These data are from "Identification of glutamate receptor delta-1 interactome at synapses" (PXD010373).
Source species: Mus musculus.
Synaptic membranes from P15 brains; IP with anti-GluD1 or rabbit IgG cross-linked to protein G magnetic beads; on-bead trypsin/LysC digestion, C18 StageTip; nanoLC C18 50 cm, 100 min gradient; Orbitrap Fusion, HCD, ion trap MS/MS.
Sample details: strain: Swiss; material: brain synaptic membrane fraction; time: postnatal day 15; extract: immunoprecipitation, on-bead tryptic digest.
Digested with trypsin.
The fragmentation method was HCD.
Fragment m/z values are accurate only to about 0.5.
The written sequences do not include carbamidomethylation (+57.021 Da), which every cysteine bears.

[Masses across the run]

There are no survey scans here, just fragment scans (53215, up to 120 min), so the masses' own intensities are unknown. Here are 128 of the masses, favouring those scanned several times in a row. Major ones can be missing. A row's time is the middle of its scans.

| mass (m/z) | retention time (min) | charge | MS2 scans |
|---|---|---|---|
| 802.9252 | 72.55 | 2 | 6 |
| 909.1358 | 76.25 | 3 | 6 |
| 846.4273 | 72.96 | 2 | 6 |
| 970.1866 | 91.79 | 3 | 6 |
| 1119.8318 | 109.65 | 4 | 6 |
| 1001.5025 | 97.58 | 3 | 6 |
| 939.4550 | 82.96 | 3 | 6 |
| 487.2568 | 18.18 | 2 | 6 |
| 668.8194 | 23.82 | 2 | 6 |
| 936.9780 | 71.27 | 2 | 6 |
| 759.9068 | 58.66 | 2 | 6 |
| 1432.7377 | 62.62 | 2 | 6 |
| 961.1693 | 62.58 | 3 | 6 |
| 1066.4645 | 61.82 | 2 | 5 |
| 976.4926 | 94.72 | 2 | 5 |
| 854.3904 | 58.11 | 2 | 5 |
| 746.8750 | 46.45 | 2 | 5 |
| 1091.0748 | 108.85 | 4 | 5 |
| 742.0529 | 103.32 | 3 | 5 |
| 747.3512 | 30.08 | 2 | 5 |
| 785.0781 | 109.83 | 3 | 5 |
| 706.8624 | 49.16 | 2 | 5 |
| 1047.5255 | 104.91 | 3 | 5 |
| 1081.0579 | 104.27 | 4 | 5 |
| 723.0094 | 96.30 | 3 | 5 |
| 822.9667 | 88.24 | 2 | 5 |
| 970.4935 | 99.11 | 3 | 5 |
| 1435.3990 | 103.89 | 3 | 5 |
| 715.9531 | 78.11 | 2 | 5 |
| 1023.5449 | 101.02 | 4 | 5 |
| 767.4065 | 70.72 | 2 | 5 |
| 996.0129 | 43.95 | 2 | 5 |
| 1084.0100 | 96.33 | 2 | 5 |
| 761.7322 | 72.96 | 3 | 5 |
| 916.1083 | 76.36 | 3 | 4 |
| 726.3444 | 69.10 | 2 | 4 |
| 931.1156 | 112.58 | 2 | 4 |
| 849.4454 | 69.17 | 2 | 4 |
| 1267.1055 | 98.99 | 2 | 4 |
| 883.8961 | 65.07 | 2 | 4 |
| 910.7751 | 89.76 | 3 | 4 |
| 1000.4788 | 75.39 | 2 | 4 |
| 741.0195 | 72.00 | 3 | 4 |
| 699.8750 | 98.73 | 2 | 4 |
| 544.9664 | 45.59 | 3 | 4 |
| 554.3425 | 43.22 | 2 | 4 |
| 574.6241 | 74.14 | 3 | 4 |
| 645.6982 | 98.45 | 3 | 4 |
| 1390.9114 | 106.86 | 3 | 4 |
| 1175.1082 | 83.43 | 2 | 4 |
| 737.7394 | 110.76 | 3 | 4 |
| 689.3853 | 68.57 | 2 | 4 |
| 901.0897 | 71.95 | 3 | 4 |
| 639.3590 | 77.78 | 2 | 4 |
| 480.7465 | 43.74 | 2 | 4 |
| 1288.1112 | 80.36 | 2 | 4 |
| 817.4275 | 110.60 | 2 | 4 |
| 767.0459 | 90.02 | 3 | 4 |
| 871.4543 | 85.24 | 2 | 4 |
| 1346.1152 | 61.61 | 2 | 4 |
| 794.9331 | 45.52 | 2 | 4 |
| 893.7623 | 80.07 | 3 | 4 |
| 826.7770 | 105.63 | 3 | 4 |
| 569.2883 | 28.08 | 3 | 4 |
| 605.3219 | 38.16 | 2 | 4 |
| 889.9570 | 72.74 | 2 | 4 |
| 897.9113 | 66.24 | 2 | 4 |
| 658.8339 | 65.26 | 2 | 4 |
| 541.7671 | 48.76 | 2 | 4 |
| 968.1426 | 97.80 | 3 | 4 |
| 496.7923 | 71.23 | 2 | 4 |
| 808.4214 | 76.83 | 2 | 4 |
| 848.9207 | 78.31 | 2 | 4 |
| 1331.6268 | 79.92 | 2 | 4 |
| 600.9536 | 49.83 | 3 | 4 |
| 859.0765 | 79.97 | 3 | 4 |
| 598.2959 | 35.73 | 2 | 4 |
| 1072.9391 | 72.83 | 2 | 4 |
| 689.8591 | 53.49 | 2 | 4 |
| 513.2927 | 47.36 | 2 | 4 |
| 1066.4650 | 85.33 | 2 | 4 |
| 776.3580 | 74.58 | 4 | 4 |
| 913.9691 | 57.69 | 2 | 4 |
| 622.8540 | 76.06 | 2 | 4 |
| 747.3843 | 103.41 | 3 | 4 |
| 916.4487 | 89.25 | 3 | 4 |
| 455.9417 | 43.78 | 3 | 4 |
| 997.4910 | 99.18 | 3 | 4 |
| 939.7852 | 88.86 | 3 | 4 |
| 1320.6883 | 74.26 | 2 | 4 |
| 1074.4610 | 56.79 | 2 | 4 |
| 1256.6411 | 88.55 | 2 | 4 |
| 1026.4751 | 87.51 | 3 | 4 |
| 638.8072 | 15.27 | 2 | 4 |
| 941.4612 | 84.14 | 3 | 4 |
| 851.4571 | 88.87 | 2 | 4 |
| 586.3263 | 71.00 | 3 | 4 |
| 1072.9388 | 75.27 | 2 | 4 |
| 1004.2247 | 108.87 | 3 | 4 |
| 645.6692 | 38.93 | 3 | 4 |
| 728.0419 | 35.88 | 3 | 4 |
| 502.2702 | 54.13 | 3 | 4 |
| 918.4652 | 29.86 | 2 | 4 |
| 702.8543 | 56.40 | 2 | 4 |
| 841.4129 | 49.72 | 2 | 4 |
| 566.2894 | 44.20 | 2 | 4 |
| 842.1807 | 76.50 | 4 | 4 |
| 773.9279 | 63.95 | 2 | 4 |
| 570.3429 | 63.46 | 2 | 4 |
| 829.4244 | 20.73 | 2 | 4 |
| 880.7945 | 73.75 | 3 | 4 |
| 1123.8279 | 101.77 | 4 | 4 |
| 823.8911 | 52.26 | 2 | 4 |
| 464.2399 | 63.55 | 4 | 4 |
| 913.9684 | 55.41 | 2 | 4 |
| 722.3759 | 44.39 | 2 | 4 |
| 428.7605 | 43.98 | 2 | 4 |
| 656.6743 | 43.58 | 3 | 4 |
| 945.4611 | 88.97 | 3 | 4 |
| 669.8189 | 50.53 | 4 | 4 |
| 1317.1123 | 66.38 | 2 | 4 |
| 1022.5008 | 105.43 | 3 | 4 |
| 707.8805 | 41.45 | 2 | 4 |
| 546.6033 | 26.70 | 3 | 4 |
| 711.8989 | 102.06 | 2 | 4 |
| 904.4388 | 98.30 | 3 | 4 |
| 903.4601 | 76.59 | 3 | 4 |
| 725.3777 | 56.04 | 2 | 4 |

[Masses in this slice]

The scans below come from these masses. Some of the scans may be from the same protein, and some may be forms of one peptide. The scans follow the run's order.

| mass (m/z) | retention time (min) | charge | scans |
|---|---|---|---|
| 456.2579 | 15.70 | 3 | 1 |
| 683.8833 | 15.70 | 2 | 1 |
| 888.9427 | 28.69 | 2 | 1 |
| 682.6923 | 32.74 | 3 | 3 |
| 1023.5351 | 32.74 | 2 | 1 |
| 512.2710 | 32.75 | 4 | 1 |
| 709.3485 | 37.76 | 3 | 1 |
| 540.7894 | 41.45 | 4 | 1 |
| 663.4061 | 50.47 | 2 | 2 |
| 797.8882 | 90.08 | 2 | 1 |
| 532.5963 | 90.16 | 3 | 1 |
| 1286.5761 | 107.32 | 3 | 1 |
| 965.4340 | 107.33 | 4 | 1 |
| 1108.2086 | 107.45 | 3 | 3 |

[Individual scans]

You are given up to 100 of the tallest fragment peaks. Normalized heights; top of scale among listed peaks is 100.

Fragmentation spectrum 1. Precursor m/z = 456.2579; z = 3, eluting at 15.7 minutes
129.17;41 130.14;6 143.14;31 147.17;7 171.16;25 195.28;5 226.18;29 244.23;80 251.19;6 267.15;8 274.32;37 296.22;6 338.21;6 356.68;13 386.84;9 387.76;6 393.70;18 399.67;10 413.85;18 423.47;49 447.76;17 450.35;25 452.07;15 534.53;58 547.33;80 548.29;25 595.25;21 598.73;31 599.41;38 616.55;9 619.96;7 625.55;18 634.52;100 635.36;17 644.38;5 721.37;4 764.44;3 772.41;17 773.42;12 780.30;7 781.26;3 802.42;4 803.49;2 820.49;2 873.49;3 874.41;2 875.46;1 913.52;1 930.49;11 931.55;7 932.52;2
Marked peaks:
m/z 147.17: y1 +K
m/z 547.33: y4 +PFR
m/z 772.41: y6 +PK
m/z 386.84: y6(2+)
m/z 873.49: y7 +T
m/z 930.49: y8 +G
m/z 534.53: y9(2+) +H
m/z 356.68: y9(3+)
m/z 598.73: y10(2+) +E
m/z 399.67: y10(3+)
m/z 634.52: y11(2+) +A
m/z 423.47: y11(3+)
m/z 171.16: b2 +VA
m/z 595.25: b6
m/z 820.49: b8 +PK
m/z 129.17: y1-18
m/z 625.55: y11-18(2+)
m/z 802.42: b8-18
m/z 143.14: a2
m/z 274.32: b8(3+) or y4(2+)
m/z 548.29: y4 isotope
m/z 803.49: b8-18 isotope
m/z 874.41: y7 isotope
m/z 931.55: y8 isotope
Proposed peptide: VAEHGTPKPFRK
Confidence in the match: very strong, 99%
Runners-up: none found
From: Rho guanine nucleotide exchange factor 12 (Arhgef12, Q8R4H2)

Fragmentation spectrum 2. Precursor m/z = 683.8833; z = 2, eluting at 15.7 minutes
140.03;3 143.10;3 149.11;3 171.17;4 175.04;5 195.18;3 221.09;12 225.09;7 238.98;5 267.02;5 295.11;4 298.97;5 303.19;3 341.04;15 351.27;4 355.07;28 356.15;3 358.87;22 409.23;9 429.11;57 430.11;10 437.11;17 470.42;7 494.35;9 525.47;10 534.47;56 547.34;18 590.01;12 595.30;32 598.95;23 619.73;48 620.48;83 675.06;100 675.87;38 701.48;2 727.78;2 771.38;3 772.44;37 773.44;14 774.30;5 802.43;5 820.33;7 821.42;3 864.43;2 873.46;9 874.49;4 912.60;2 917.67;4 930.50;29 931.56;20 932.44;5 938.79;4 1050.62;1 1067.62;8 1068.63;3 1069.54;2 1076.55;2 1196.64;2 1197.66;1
The same neutral mass as scan 1, at another charge and at about the same time. Shared peaks include that scan's b6, b8, y4, y6, y7, y8, y9(2+) and y10(2+).
Marked peaks:
m/z 303.19: y2 +RK
m/z 547.34: y4 +PF
m/z 772.44: y6 +PK
m/z 873.46: y7 +T
m/z 930.50: y8 +G
m/z 1067.62: y9 +H
m/z 534.47: y9(2+)
m/z 1196.64: y10 +E
m/z 598.95: y10(2+)
m/z 171.17: b2 +VA
m/z 437.11: b4 +EH
m/z 494.35: b5 +G
m/z 595.30: b6 +T
m/z 820.33: b8 +PK
m/z 912.60: y8-18
m/z 1050.62: y9-17
m/z 525.47: y9-18(2+)
m/z 590.01: y10-18(2+)
m/z 802.43: b8-18
m/z 143.10: a2
m/z 409.23: a4
m/z 675.06: parent-18(2+)
m/z 773.44: y6 isotope
m/z 821.42: b8 isotope
m/z 874.49: y7 isotope
m/z 931.56: y8 isotope
m/z 1068.63: y9 isotope
m/z 1197.66: y10 isotope
Proposed peptide: VAEHGTPKPFRK
Confidence in the match: very strong, 99%
Runners-up: none found
From: Rho guanine nucleotide exchange factor 12 (Arhgef12, Q8R4H2)

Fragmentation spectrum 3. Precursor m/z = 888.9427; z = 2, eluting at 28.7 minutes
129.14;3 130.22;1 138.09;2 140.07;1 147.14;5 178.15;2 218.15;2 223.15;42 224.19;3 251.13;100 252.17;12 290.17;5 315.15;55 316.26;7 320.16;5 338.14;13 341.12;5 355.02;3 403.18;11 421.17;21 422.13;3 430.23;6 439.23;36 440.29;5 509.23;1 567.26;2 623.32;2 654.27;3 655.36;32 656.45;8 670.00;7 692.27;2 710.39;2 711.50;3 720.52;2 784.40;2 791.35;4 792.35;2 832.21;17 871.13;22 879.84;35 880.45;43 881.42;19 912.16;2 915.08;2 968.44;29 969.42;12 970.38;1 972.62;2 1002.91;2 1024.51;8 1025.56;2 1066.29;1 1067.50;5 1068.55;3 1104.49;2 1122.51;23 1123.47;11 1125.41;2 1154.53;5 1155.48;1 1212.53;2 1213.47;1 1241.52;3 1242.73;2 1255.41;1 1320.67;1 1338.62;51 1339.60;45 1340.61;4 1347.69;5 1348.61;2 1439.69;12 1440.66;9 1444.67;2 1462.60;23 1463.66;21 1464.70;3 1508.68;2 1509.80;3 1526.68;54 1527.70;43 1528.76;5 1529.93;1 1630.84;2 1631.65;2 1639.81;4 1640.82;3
Marked peaks:
m/z 147.14: y1 +K
m/z 218.15: y2 +A
m/z 315.15: y3 +P
m/z 430.23: y4 +D
m/z 655.36: y6 +PQ
m/z 784.40: y7 +E
m/z 881.42: y8 +P
m/z 968.44: y9 +S
m/z 1067.50: y10 +V
m/z 1154.53: y11 +S
m/z 1241.52: y12 +S
m/z 1338.62: y13 +P
m/z 670.00: y13(2+)
m/z 1439.69: y14 +T
m/z 1526.68: y15 +S
m/z 1639.81: y16 +L
m/z 251.13: b2 +HL
m/z 338.14: b3 +S
m/z 439.23: b4 +T
m/z 623.32: b6 +PS
m/z 710.39: b7 +S
m/z 1122.51: b11
m/z 1347.69: b13 +PQ
m/z 1462.60: b14 +D
m/z 1630.84: b16 +PA
m/z 129.14: y1-18
m/z 1508.68: y15-18
m/z 1509.80: y15-17
m/z 320.16: b3-18
m/z 421.17: b4-18
m/z 692.27: b7-18
m/z 791.35: b8-18
m/z 1104.49: b11-18
m/z 1444.67: b14-18
m/z 223.15: a2
m/z 879.84: parent-18(2+)
m/z 440.29: b4 isotope
m/z 656.45: y6 isotope
m/z 792.35: b8-18 isotope
m/z 969.42: y9 isotope
m/z 1068.55: y10 isotope
m/z 1123.47: b11 isotope
m/z 1155.48: y11 isotope
m/z 1339.60: y13 isotope
m/z 1348.61: b13 isotope
m/z 1440.66: y14 isotope
m/z 1463.66: b14 isotope
m/z 1527.70: y15 isotope
m/z 1631.65: b16 isotope
m/z 1640.82: y16 isotope
Proposed peptide: HLSTPSSVSPEPQDPAK
Confidence in the match: very strong, 99%
Runners-up: none found
From: Rho guanine nucleotide exchange factor 12 (Arhgef12, Q8R4H2)

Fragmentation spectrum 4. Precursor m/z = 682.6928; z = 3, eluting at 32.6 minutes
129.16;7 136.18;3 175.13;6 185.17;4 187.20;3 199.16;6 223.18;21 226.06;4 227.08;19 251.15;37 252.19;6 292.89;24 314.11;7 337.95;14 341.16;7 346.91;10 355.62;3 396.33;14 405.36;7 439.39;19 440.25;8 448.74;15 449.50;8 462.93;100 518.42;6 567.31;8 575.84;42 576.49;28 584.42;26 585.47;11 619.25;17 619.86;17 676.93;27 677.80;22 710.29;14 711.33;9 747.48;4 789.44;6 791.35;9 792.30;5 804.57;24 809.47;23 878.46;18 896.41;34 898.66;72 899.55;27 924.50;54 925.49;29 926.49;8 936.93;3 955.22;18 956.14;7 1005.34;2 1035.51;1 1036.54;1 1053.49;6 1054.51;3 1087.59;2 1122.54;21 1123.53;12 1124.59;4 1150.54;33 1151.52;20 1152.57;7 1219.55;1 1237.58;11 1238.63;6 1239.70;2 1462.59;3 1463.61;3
Relative to scan 3, this peptide measures about 269.19 Da heavier. Shared peaks include scan 3's b2, b7, b11 and b14. Moved by the same mass: scan 3's y3 to 584.42 (y5 here), y6 to 924.50 (y8 here), y7 to 1053.49 (y9 here), y8 to 1150.54 (y10 here), y9 to 1237.58 (y11 here).
Marked peaks:
m/z 175.13: y1 +R
m/z 584.42: y5
m/z 292.89: y5(2+)
m/z 924.50: y8 +PQD
m/z 462.93: y8(2+)
m/z 1053.49: y9 +E
m/z 1150.54: y10 +P
m/z 575.84: y10(2+)
m/z 1237.58: y11 +S
m/z 619.25: y11(2+)
m/z 804.57: y15(2+)
m/z 898.66: y17(2+) +ST
m/z 955.22: y18(2+) +L
m/z 251.15: b2 +HL
m/z 710.29: b7
m/z 355.62: b7(2+)
m/z 896.41: b9 +VS
m/z 448.74: b9(2+)
m/z 1122.54: b11 +PE
m/z 1219.55: b12 +P
m/z 1462.59: b14 +QD
m/z 936.93: b18(2+)
m/z 791.35: b8-18
m/z 396.33: b8-18(2+)
m/z 878.46: b9-18
m/z 223.18: a2
m/z 809.47: b8 or y7-18
m/z 676.93: parent-18(3+)
m/z 585.47: y5 isotope
m/z 792.30: b8-18 isotope
m/z 925.49: y8 isotope
m/z 1054.51: y9 isotope
m/z 1123.53: b11 isotope
m/z 1151.52: y10 isotope
m/z 1238.63: y11 isotope
m/z 1463.61: b14 isotope
Proposed peptide: HLSTPSSVSPEPQDPAKLR
Confidence in the match: very strong, 99%
Runners-up: none found
From: Rho guanine nucleotide exchange factor 12 (Arhgef12, Q8R4H2)

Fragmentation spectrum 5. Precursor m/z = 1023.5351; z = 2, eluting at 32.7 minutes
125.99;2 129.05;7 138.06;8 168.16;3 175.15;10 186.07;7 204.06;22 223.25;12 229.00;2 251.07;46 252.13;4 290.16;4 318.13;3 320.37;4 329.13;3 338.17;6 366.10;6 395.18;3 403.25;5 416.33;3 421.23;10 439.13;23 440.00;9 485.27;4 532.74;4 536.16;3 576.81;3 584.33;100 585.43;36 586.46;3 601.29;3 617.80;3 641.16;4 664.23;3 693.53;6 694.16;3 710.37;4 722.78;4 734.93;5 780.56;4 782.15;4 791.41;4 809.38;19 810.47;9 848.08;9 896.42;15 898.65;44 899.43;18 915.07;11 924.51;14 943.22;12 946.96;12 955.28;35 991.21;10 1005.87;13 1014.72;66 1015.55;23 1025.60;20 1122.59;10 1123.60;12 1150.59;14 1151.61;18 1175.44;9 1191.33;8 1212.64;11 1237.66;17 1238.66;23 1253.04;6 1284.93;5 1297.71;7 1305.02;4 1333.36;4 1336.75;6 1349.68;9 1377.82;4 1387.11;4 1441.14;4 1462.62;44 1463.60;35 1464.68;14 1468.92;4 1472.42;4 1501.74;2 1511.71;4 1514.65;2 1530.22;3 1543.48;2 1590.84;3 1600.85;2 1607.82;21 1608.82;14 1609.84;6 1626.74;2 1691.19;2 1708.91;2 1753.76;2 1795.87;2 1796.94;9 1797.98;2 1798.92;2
The same neutral mass as scan 4, at another charge and at about the same time. The peaks in common include scan 4's b14, y1, y5, y8, y10, y11, y17(2+) and y18(2+).
Marked peaks:
m/z 175.15: y1 +R
m/z 416.33: y3 +KL
m/z 584.33: y5 +PA
m/z 924.51: y8 +PQD
m/z 1150.59: y10 +PE
m/z 1237.66: y11 +S
m/z 1336.75: y12 +V
m/z 1607.82: y15 +PSS
m/z 1708.91: y16 +T
m/z 1795.87: y17 +S
m/z 898.65: y17(2+)
m/z 955.28: y18(2+) +L
m/z 251.07: b2 +HL
m/z 338.17: b3 +S
m/z 439.13: b4 +T
m/z 536.16: b5 +P
m/z 710.37: b7 +SS
m/z 809.38: b8 +V
m/z 896.42: b9 +S
m/z 1122.59: b11 +PE
m/z 1462.62: b14 +PQD
m/z 1590.84: y15-17
m/z 421.23: b4-18
m/z 791.41: b8-18
m/z 223.25: a2
m/z 1014.72: parent-18(2+)
m/z 440.00: b4 isotope
m/z 585.43: y5 isotope
m/z 1463.60: b14 isotope
m/z 1608.82: y15 isotope
Proposed peptide: HLSTPSSVSPEPQDPAKLR
Confidence in the match: very strong, 99%
Runners-up: none found
From: Rho guanine nucleotide exchange factor 12 (Arhgef12, Q8R4H2)

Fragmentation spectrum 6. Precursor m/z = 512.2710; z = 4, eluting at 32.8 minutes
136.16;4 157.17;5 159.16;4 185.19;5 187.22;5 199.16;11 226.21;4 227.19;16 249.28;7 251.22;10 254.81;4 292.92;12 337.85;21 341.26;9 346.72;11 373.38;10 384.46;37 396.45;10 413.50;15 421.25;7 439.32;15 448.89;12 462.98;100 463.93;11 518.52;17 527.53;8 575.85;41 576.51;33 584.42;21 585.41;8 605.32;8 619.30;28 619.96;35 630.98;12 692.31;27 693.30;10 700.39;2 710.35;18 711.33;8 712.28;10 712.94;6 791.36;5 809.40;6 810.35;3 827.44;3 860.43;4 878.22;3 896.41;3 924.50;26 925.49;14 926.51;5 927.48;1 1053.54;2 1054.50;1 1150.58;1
Same neutral mass as scan 5, in a different charge state and at about the same time. The peaks in common include that scan's b2, b4, b7, b8, b9, y5, y8 and y10.
Marked peaks:
m/z 584.42: y5
m/z 292.92: y5(2+)
m/z 827.44: y7 +QD
m/z 924.50: y8 +P
m/z 462.98: y8(2+)
m/z 1053.54: y9 +E
m/z 527.53: y9(2+)
m/z 1150.58: y10 +P
m/z 575.85: y10(2+)
m/z 384.46: y10(3+)
m/z 619.30: y11(2+) +S
m/z 413.50: y11(3+)
m/z 712.28: y13(2+) +SV
m/z 251.22: b2 +HL
m/z 439.32: b4 +ST
m/z 710.35: b7 +PSS
m/z 809.40: b8 +V
m/z 896.41: b9 +S
m/z 448.89: b9(2+)
m/z 157.17: y1-18
m/z 518.52: y9-18(2+)
m/z 421.25: b4-18
m/z 605.32: b6-18
m/z 692.31: b7-18
m/z 791.36: b8-18
m/z 585.41: y5 isotope
m/z 693.30: b7-18 isotope
m/z 711.33: b7 isotope
m/z 810.35: b8 isotope
m/z 925.49: y8 isotope
m/z 1054.50: y9 isotope
Proposed peptide: HLSTPSSVSPEPQDPAKLR
Confidence in the match: very strong, 99%
Runners-up: none found
From: Rho guanine nucleotide exchange factor 12 (Arhgef12, Q8R4H2)

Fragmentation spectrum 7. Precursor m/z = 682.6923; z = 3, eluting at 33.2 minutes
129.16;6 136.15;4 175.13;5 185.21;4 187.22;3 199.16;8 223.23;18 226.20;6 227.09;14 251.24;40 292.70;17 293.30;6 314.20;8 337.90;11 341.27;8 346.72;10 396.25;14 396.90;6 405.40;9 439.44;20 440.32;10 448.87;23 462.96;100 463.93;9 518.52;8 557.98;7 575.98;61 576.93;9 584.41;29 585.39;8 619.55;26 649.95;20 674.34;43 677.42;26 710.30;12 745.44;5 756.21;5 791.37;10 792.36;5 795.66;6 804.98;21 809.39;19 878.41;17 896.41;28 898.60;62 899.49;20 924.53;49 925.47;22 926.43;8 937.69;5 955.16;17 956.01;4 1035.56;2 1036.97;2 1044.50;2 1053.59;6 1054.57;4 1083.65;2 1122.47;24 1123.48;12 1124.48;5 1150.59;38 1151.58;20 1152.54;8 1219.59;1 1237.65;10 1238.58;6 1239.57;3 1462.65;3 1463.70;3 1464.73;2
Same neutral mass as scan 6, at another charge and at about the same time. The peaks in common include scan 6's y5, y5(2+), y8, y8(2+), y9, y10, y10(2+) and y11(2+).
Marked peaks:
m/z 175.13: y1 +R
m/z 584.41: y5
m/z 292.70: y5(2+)
m/z 924.53: y8 +PQD
m/z 462.96: y8(2+)
m/z 1053.59: y9 +E
m/z 1150.59: y10 +P
m/z 575.98: y10(2+)
m/z 1237.65: y11 +S
m/z 619.55: y11(2+)
m/z 756.21: y14(2+) +SSV
m/z 898.60: y17(2+) +STP
m/z 955.16: y18(2+) +L
m/z 251.24: b2 +HL
m/z 710.30: b7
m/z 809.39: b8 +V
m/z 405.40: b8(2+)
m/z 896.41: b9 +S
m/z 448.87: b9(2+)
m/z 1122.47: b11 +PE
m/z 1219.59: b12 +P
m/z 674.34: b13(2+) +Q
m/z 1462.65: b14 +D
m/z 1035.56: y9-18
m/z 791.37: b8-18
m/z 878.41: b9-18
m/z 223.23: a2
m/z 585.39: y5 isotope
m/z 792.36: b8-18 isotope
m/z 925.47: y8 isotope
m/z 1054.57: y9 isotope
m/z 1123.48: b11 isotope
m/z 1151.58: y10 isotope
m/z 1238.58: y11 isotope
m/z 1463.70: b14 isotope
Proposed peptide: HLSTPSSVSPEPQDPAKLR
Confidence in the match: very strong, 99%
Runners-up: none found
From: Rho guanine nucleotide exchange factor 12 (Arhgef12, Q8R4H2)

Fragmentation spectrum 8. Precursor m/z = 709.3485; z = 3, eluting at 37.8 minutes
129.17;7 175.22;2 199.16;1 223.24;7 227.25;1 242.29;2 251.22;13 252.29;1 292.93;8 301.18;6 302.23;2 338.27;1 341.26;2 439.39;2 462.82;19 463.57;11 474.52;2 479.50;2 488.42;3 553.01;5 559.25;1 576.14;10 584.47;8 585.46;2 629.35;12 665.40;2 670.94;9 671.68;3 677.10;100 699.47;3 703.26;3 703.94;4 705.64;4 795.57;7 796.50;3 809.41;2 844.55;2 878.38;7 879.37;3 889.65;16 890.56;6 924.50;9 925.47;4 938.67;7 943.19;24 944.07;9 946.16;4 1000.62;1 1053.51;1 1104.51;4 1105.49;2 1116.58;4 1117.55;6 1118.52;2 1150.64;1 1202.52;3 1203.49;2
Compared with scan 4, this peptide measures about 79.97 Da heavier. Recurring here: scan 4's b2, y1, y5, y5(2+), y8, y8(2+), y10 and y10(2+). Moved by the same mass, divided by the ion's charge: that scan's b11 to 1202.52, y15(2+) to 844.55, y17(2+) to 938.67.
Marked peaks:
m/z 175.22: y1 +R
m/z 584.47: y5
m/z 292.93: y5(2+)
m/z 699.47: y6 +D
m/z 924.50: y8 +PQ
m/z 462.82: y8(2+)
m/z 1150.64: y10 +PE
m/z 576.14: y10(2+)
m/z 844.55: y15(2+)
m/z 938.67: y17(2+) +ST
m/z 251.22: b2 +HL
m/z 338.27: b3 +S
m/z 439.39: b4 +T
m/z 1202.52: b11
m/z 795.57: y15-98(2+)
m/z 889.65: y17-98(2+)
m/z 946.16: y18-98(2+)
m/z 878.38: b9-98
m/z 488.42: b10-98(2+)
m/z 1104.51: b11-98
m/z 553.01: b11-98(2+)
m/z 665.40: b13-98(2+)
m/z 223.24: a2
m/z 677.10: parent-98(3+)
m/z 585.46: y5 isotope
m/z 879.37: b9-98 isotope
m/z 925.47: y8 isotope
m/z 1105.49: b11-98 isotope
m/z 1203.49: b11 isotope
Proposed peptide: HLSTPSSVS[Phospho]PEPQDPAKLR
Confidence in the match: strong, 95%
Runners-up: none found
From: Rho guanine nucleotide exchange factor 12 (Arhgef12, Q8R4H2)

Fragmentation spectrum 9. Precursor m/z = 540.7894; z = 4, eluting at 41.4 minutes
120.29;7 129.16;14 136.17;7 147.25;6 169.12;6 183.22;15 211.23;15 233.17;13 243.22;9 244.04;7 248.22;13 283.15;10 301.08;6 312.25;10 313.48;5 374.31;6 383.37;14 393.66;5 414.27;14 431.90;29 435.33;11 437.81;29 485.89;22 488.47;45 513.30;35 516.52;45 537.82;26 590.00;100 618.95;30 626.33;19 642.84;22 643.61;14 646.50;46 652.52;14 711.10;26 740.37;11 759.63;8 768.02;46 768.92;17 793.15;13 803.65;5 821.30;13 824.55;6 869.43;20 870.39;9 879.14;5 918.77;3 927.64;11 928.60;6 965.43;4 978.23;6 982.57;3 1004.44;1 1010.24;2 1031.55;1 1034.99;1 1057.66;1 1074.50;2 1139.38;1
Marked peaks:
m/z 1031.55: y8
m/z 516.52: y8(2+)
m/z 590.00: y9(2+) +F
m/z 393.66: y9(3+)
m/z 646.50: y10(2+) +L
m/z 711.10: y11(2+) +E
m/z 768.02: y12(2+) +N
m/z 824.55: y13(2+) +I
m/z 414.27: b3 +RQE
m/z 513.30: b4 +V
m/z 626.33: b5 +I
m/z 740.37: b6 +N
m/z 869.43: b7 +E
m/z 435.33: b7(2+)
m/z 982.57: b8 +L
m/z 965.43: b8-17
m/z 129.16: a1
m/z 120.29: imm. F
m/z 136.17: imm. Y
m/z 870.39: b7 isotope
Proposed peptide: RQEVINELFYTERAHVR
Confidence in the match: very strong, 99%
Runners-up: none found
From: Rho guanine nucleotide exchange factor 12 (Arhgef12, Q8R4H2)

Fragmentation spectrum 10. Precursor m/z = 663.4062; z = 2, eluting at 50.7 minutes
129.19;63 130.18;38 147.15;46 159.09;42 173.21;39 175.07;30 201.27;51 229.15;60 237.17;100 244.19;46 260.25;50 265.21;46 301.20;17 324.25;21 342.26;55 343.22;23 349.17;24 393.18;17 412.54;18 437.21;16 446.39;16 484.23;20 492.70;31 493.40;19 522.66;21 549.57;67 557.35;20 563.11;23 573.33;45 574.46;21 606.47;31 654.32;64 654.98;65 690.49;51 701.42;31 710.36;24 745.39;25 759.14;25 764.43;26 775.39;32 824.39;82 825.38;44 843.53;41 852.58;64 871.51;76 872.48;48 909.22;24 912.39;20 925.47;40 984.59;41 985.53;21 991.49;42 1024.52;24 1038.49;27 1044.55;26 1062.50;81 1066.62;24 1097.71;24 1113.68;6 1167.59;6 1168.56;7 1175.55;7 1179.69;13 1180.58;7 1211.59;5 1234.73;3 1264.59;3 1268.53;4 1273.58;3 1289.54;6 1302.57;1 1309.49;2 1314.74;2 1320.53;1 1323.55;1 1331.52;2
Marked peaks:
m/z 147.15: y1 +K
m/z 260.25: y2 +I
m/z 573.33: y5 +PSE
m/z 701.42: y6 +K
m/z 871.51: y8 +GL
m/z 984.59: y9 +L
m/z 1097.71: y10 +L
m/z 549.57: y10(2+)
m/z 229.15: b2 +EV
m/z 342.26: b3 +L
m/z 1066.62: b10
m/z 1179.69: b11 +I
m/z 129.19: y1-18
m/z 324.25: b3-18
m/z 437.21: b4-18
m/z 201.27: a2
m/z 654.32: parent-18(2+)
m/z 574.46: y5 isotope
m/z 872.48: y8 isotope
m/z 985.53: y9 isotope
m/z 1180.58: b11 isotope
Proposed peptide: EVLLGLKPSEIK
Confidence in the match: very strong, 99%
Runners-up: none found
From: Rho guanine nucleotide exchange factor 12 (Arhgef12, Q8R4H2)

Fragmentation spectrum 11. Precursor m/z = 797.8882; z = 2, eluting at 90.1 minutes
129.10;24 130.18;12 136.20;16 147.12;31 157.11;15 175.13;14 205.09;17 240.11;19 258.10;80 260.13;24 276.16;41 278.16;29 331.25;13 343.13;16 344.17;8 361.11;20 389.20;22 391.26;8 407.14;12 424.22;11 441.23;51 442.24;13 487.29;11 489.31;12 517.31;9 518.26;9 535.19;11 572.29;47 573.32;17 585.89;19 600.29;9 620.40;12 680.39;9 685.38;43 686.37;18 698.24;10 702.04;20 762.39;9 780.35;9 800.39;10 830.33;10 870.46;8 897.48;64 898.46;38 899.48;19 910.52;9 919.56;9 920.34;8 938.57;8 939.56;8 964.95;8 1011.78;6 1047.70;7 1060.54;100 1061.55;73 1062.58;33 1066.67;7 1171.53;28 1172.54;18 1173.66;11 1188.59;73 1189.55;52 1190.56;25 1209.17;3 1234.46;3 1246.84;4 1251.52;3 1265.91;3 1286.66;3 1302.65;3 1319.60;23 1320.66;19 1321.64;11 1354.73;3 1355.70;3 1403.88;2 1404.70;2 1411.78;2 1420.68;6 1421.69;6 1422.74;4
Marked peaks:
m/z 278.16: y2 +MK
m/z 441.23: y3 +Y
m/z 572.29: y4 +M
m/z 685.38: y5 +L
m/z 897.48: y7 +VI
m/z 1060.54: y8 +Y
m/z 1188.59: y9 +Q
m/z 1319.60: y10 +M
m/z 175.13: b2 +SS
m/z 276.16: b3 +T
m/z 407.14: b4 +M
m/z 535.19: b5 +Q
m/z 698.24: b6 +Y
m/z 910.52: b8 +VI
m/z 129.10: y1-18
m/z 260.13: y2-18
m/z 424.22: y3-17
m/z 1302.65: y10-17
m/z 702.04: y11-18(2+)
m/z 157.11: b2-18
m/z 258.10: b3-18
m/z 389.20: b4-18
m/z 517.31: b5-18
m/z 518.26: b5-17
m/z 780.35: b7-17
m/z 147.12: y1 or a2
m/z 136.20: imm. Y
m/z 442.24: y3 isotope
m/z 573.32: y4 isotope
m/z 686.37: y5 isotope
m/z 898.46: y7 isotope
m/z 1061.55: y8 isotope
m/z 1189.55: y9 isotope
m/z 1320.66: y10 isotope
Proposed peptide: SSTMQYVILMYMK
Confidence in the match: very strong, 99%
Runners-up: none found
From: Rho guanine nucleotide exchange factor 12 (Arhgef12, Q8R4H2)

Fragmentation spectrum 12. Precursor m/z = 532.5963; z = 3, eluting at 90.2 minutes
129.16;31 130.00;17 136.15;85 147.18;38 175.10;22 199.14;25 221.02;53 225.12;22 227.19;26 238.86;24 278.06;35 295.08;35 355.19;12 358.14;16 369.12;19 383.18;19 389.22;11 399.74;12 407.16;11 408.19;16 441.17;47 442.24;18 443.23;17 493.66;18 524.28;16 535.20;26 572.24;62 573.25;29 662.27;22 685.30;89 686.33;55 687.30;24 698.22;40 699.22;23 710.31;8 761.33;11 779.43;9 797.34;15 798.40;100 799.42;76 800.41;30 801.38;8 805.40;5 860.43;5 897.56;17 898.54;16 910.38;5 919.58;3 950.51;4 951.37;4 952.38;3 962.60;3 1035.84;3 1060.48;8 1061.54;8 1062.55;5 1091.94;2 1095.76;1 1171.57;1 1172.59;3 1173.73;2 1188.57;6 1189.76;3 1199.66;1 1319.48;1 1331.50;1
Marked peaks:
m/z 147.18: y1 +K
m/z 278.06: y2 +M
m/z 441.17: y3 +Y
m/z 221.02: y3(2+)
m/z 572.24: y4 +M
m/z 685.30: y5 +L
m/z 798.40: y6 +I
m/z 399.74: y6(2+)
m/z 897.56: y7 +V
m/z 1060.48: y8 +Y
m/z 1188.57: y9 +Q
m/z 175.10: b2 +SS
m/z 407.16: b4 +TM
m/z 535.20: b5 +Q
m/z 698.22: b6 +Y
m/z 797.34: b7 +V
m/z 910.38: b8 +I
m/z 129.16: y1-18
m/z 136.15: imm. Y
m/z 442.24: y3 isotope
m/z 573.25: y4 isotope
m/z 699.22: b6 isotope
m/z 1189.76: y9 isotope
Proposed peptide: SSTMQYVILMYMK via the M+1 peak
Confidence in the match: very strong, 99%
Runners-up: none found
From: Rho guanine nucleotide exchange factor 12 (Arhgef12, Q8R4H2)

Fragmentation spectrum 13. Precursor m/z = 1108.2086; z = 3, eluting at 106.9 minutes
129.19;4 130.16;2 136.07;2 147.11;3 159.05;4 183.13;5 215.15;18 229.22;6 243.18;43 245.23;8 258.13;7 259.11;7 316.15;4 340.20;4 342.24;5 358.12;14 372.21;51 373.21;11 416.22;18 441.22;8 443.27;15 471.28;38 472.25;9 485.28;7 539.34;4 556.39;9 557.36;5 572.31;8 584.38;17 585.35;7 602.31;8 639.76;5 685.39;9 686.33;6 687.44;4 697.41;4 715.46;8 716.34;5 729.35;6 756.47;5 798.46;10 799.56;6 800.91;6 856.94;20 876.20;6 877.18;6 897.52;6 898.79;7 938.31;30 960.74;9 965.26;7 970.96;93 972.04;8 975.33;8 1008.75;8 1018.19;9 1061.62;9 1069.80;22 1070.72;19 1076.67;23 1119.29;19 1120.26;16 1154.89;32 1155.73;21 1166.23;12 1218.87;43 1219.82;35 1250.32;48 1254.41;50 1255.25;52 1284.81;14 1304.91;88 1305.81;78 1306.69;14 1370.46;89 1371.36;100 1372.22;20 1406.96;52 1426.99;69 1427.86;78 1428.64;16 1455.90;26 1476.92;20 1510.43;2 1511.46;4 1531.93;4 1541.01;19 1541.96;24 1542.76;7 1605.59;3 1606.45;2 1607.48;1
Compared with scan 11, the neutral mass is about 1727.84 Da heavier. The peaks in common include that scan's y3, y4, y5 and y7.
Marked peaks:
m/z 147.11: y1 +K
m/z 441.22: y3 +YM
m/z 572.31: y4 +M
m/z 685.39: y5 +L
m/z 798.46: y6 +I
m/z 897.52: y7 +V
m/z 876.20: y14(2+)
m/z 1069.80: y17(2+) +EEE
m/z 1119.29: y18(2+) +V
m/z 1154.89: y19(2+) +A
m/z 1218.87: y20(2+) +Q
m/z 1254.41: y21(2+) +A
m/z 1304.91: y22(2+) +T
m/z 1370.46: y23(2+) +M
m/z 1426.99: y24(2+) +L
m/z 1541.01: y26(2+) +EV
m/z 1605.59: y27(2+) +E
m/z 243.18: b2 +IE
m/z 372.21: b3 +E
m/z 471.28: b4 +V
m/z 584.38: b5 +L
m/z 715.46: b6 +M
m/z 129.19: y1-18
m/z 1531.93: y26-18(2+)
m/z 697.41: b6-18
m/z 215.15: a2
m/z 443.27: a4
m/z 556.39: a5
m/z 136.07: imm. Y
m/z 373.21: b3 isotope
m/z 472.25: b4 isotope
m/z 585.35: b5 isotope
m/z 716.34: b6 isotope
m/z 799.56: y6 isotope
Proposed peptide: IEEVLMTAQAVEEERSSTMQYVILMYMK
Confidence in the match: very strong, 99%
Runners-up: none found
From: Rho guanine nucleotide exchange factor 12 (Arhgef12, Q8R4H2)

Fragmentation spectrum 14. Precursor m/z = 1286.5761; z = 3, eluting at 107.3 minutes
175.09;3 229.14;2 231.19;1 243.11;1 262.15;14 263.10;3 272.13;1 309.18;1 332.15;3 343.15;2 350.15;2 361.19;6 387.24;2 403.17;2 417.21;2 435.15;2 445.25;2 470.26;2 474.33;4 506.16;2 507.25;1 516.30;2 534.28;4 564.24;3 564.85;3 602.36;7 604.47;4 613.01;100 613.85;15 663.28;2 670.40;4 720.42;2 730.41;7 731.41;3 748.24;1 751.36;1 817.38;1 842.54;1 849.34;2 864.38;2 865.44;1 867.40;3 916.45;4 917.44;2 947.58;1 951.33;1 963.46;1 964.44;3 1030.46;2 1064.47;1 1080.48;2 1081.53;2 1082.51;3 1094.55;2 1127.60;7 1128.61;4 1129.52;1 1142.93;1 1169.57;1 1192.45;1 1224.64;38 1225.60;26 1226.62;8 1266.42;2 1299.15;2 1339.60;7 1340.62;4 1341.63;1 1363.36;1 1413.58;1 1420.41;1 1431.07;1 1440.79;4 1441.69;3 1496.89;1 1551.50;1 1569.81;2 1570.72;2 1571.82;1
Marked peaks:
m/z 175.09: y1 +R
m/z 262.15: y2 +S
m/z 361.19: y3 +V
m/z 474.33: y4 +L
m/z 602.36: y5 +Q
m/z 730.41: y6 +Q
m/z 916.45: y7 +W
m/z 1127.60: y9 +PN
m/z 564.24: y9(2+)
m/z 1224.64: y10 +P
m/z 613.01: y10(2+)
m/z 1339.60: y11 +D
m/z 670.40: y11(2+)
m/z 1440.79: y12 +T
m/z 1094.55: y18(2+)
m/z 263.10: b2 +FD
m/z 350.15: b3 +S
m/z 534.28: b5 +IA
m/z 867.40: b8 +FGE
m/z 1082.51: b10 +SQ
m/z 332.15: b3-18
m/z 445.25: b4-18
m/z 663.28: b6-18
m/z 720.42: b7-18
m/z 849.34: b8-18
m/z 731.41: y6 isotope
m/z 917.44: y7 isotope
m/z 1128.61: y9 isotope
m/z 1225.60: y10 isotope
m/z 1340.62: y11 isotope
m/z 1441.69: y12 isotope
Proposed peptide: FDSIAFGESQSEDEQFENDLETDPPNWQQLVSR
Confidence in the match: very strong, 99%
Runners-up: none found
From: Rho guanine nucleotide exchange factor 12 (Arhgef12, Q8R4H2)

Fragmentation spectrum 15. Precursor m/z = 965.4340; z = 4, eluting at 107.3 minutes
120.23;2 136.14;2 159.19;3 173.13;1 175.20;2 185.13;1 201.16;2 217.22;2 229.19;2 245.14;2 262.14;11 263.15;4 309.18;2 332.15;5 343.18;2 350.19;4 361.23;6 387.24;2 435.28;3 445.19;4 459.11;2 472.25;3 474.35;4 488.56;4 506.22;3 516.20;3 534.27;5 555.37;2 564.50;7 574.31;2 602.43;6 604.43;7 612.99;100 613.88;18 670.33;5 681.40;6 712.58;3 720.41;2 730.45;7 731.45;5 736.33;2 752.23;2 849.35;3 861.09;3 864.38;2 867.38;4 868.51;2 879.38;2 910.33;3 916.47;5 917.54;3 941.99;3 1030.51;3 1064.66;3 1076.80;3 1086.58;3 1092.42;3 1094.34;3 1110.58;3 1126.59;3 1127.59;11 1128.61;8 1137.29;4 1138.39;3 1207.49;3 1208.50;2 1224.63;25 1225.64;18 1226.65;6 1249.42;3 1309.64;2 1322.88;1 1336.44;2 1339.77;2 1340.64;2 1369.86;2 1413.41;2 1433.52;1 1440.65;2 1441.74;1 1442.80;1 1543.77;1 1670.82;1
Marked peaks:
m/z 175.20: y1 +R
m/z 262.14: y2 +S
m/z 361.23: y3 +V
m/z 474.35: y4 +L
m/z 602.43: y5 +Q
m/z 730.45: y6 +Q
m/z 916.47: y7 +W
m/z 1030.51: y8 +N
m/z 1127.59: y9 +P
m/z 564.50: y9(2+)
m/z 1224.63: y10 +P
m/z 612.99: y10(2+)
m/z 1339.77: y11 +D
m/z 670.33: y11(2+)
m/z 1440.65: y12 +T
m/z 350.19: b3 +FDS
m/z 534.27: b5 +IA
m/z 681.40: b6 +F
m/z 867.38: b8 +GE
m/z 343.18: y3-18
m/z 1110.58: y9-17
m/z 332.15: b3-18
m/z 445.19: b4-18
m/z 720.41: b7-18
m/z 849.35: b8-18
m/z 435.28: a4
m/z 159.19: imm. W
m/z 868.51: b8 isotope
m/z 917.54: y7 isotope
m/z 1128.61: y9 isotope
m/z 1225.64: y10 isotope
m/z 1340.64: y11 isotope
m/z 1441.74: y12 isotope
Proposed peptide: FDSIAFGESQSEDEQFENDLETDPPNWQQLVSR via the M+1 peak
Confidence in the match: very strong, 98%
Runners-up: none found
From: Rho guanine nucleotide exchange factor 12 (Arhgef12, Q8R4H2)

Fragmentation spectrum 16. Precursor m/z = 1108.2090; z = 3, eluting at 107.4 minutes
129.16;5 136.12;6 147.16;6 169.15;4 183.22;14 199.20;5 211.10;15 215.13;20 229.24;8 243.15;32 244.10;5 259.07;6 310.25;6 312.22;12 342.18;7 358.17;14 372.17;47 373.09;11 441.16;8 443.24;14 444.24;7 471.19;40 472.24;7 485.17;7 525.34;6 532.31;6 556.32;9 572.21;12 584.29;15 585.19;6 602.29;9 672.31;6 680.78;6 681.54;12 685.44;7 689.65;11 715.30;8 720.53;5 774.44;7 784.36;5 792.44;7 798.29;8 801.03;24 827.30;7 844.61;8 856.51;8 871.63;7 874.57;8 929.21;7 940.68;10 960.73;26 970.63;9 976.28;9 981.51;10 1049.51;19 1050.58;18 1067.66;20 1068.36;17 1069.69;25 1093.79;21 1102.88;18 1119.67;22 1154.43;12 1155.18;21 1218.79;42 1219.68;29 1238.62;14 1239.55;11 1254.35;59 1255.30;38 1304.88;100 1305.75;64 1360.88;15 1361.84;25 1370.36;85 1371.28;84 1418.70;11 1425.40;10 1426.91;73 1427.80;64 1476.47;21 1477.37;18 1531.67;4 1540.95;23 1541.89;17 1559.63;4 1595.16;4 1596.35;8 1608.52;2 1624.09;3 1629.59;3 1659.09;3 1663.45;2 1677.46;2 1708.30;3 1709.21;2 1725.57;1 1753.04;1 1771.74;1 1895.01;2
The same precursor as scan 13. Recurring here: scan 13's y17(2+), y19(2+), y20(2+), y21(2+), y22(2+), y23(2+), y24(2+) and y26(2+).
Marked peaks:
m/z 147.16: y1 +K
m/z 441.16: y3 +YM
m/z 572.21: y4 +M
m/z 685.44: y5 +L
m/z 940.68: y15(2+)
m/z 1069.69: y17(2+) +EE
m/z 1154.43: y19(2+) +AV
m/z 1218.79: y20(2+) +Q
m/z 1254.35: y21(2+) +A
m/z 1304.88: y22(2+) +T
m/z 1370.36: y23(2+) +M
m/z 1426.91: y24(2+) +L
m/z 1476.47: y25(2+) +V
m/z 1540.95: y26(2+) +E
m/z 243.15: b2 +IE
m/z 372.17: b3 +E
m/z 471.19: b4 +V
m/z 584.29: b5 +L
m/z 715.30: b6 +M
m/z 358.17: b6(2+)
m/z 129.16: y1-18
m/z 1596.35: y27-18(2+)
m/z 215.13: a2
m/z 443.24: a4
m/z 556.32: a5
m/z 1068.36: b19(2+) or b10-18
m/z 136.12: imm. Y
m/z 373.09: b3 isotope
m/z 472.24: b4 isotope
m/z 585.19: b5 isotope
Proposed peptide: IEEVLMTAQAVEEERSSTMQYVILMYMK
Confidence in the match: very strong, 99%
Runners-up: none found
From: Rho guanine nucleotide exchange factor 12 (Arhgef12, Q8R4H2)

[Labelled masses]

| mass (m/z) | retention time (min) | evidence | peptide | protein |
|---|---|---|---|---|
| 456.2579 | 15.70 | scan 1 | VAEHGTPKPFRK | Arhgef12 |
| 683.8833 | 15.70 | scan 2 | VAEHGTPKPFRK | Arhgef12 |
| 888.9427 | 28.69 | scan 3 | HLSTPSSVSPEPQDPAK | Arhgef12 |
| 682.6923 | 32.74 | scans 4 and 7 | HLSTPSSVSPEPQDPAKLR | Arhgef12 |
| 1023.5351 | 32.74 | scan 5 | HLSTPSSVSPEPQDPAKLR | Arhgef12 |
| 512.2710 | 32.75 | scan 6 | HLSTPSSVSPEPQDPAKLR | Arhgef12 |
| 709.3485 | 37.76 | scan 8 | HLSTPSSVS[Phospho]PEPQDPAKLR | Arhgef12 |
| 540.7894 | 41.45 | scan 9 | RQEVINELFYTERAHVR | Arhgef12 |
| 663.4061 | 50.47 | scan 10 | EVLLGLKPSEIK | Arhgef12 |
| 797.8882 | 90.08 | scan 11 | SSTMQYVILMYMK | Arhgef12 |
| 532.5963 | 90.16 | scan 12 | SSTMQYVILMYMK via the M+1 peak | Arhgef12 |
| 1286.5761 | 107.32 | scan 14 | FDSIAFGESQSEDEQFENDLETDPPNWQQLVSR | Arhgef12 |
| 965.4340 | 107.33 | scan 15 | FDSIAFGESQSEDEQFENDLETDPPNWQQLVSR via the M+1 peak | Arhgef12 |
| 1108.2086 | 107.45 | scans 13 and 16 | IEEVLMTAQAVEEERSSTMQYVILMYMK | Arhgef12 |

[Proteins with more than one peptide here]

- Scans 1, 2, 3, 4, 5, 6, 7, 8, 9, 10, 11, 12, 13, 14, 15 and 16: 8 peptides of Rho guanine nucleotide exchange factor 12 (Arhgef12, Q8R4H2). These scans cover residues 526-553, 629-647 and 731-804 of its 1543 residues.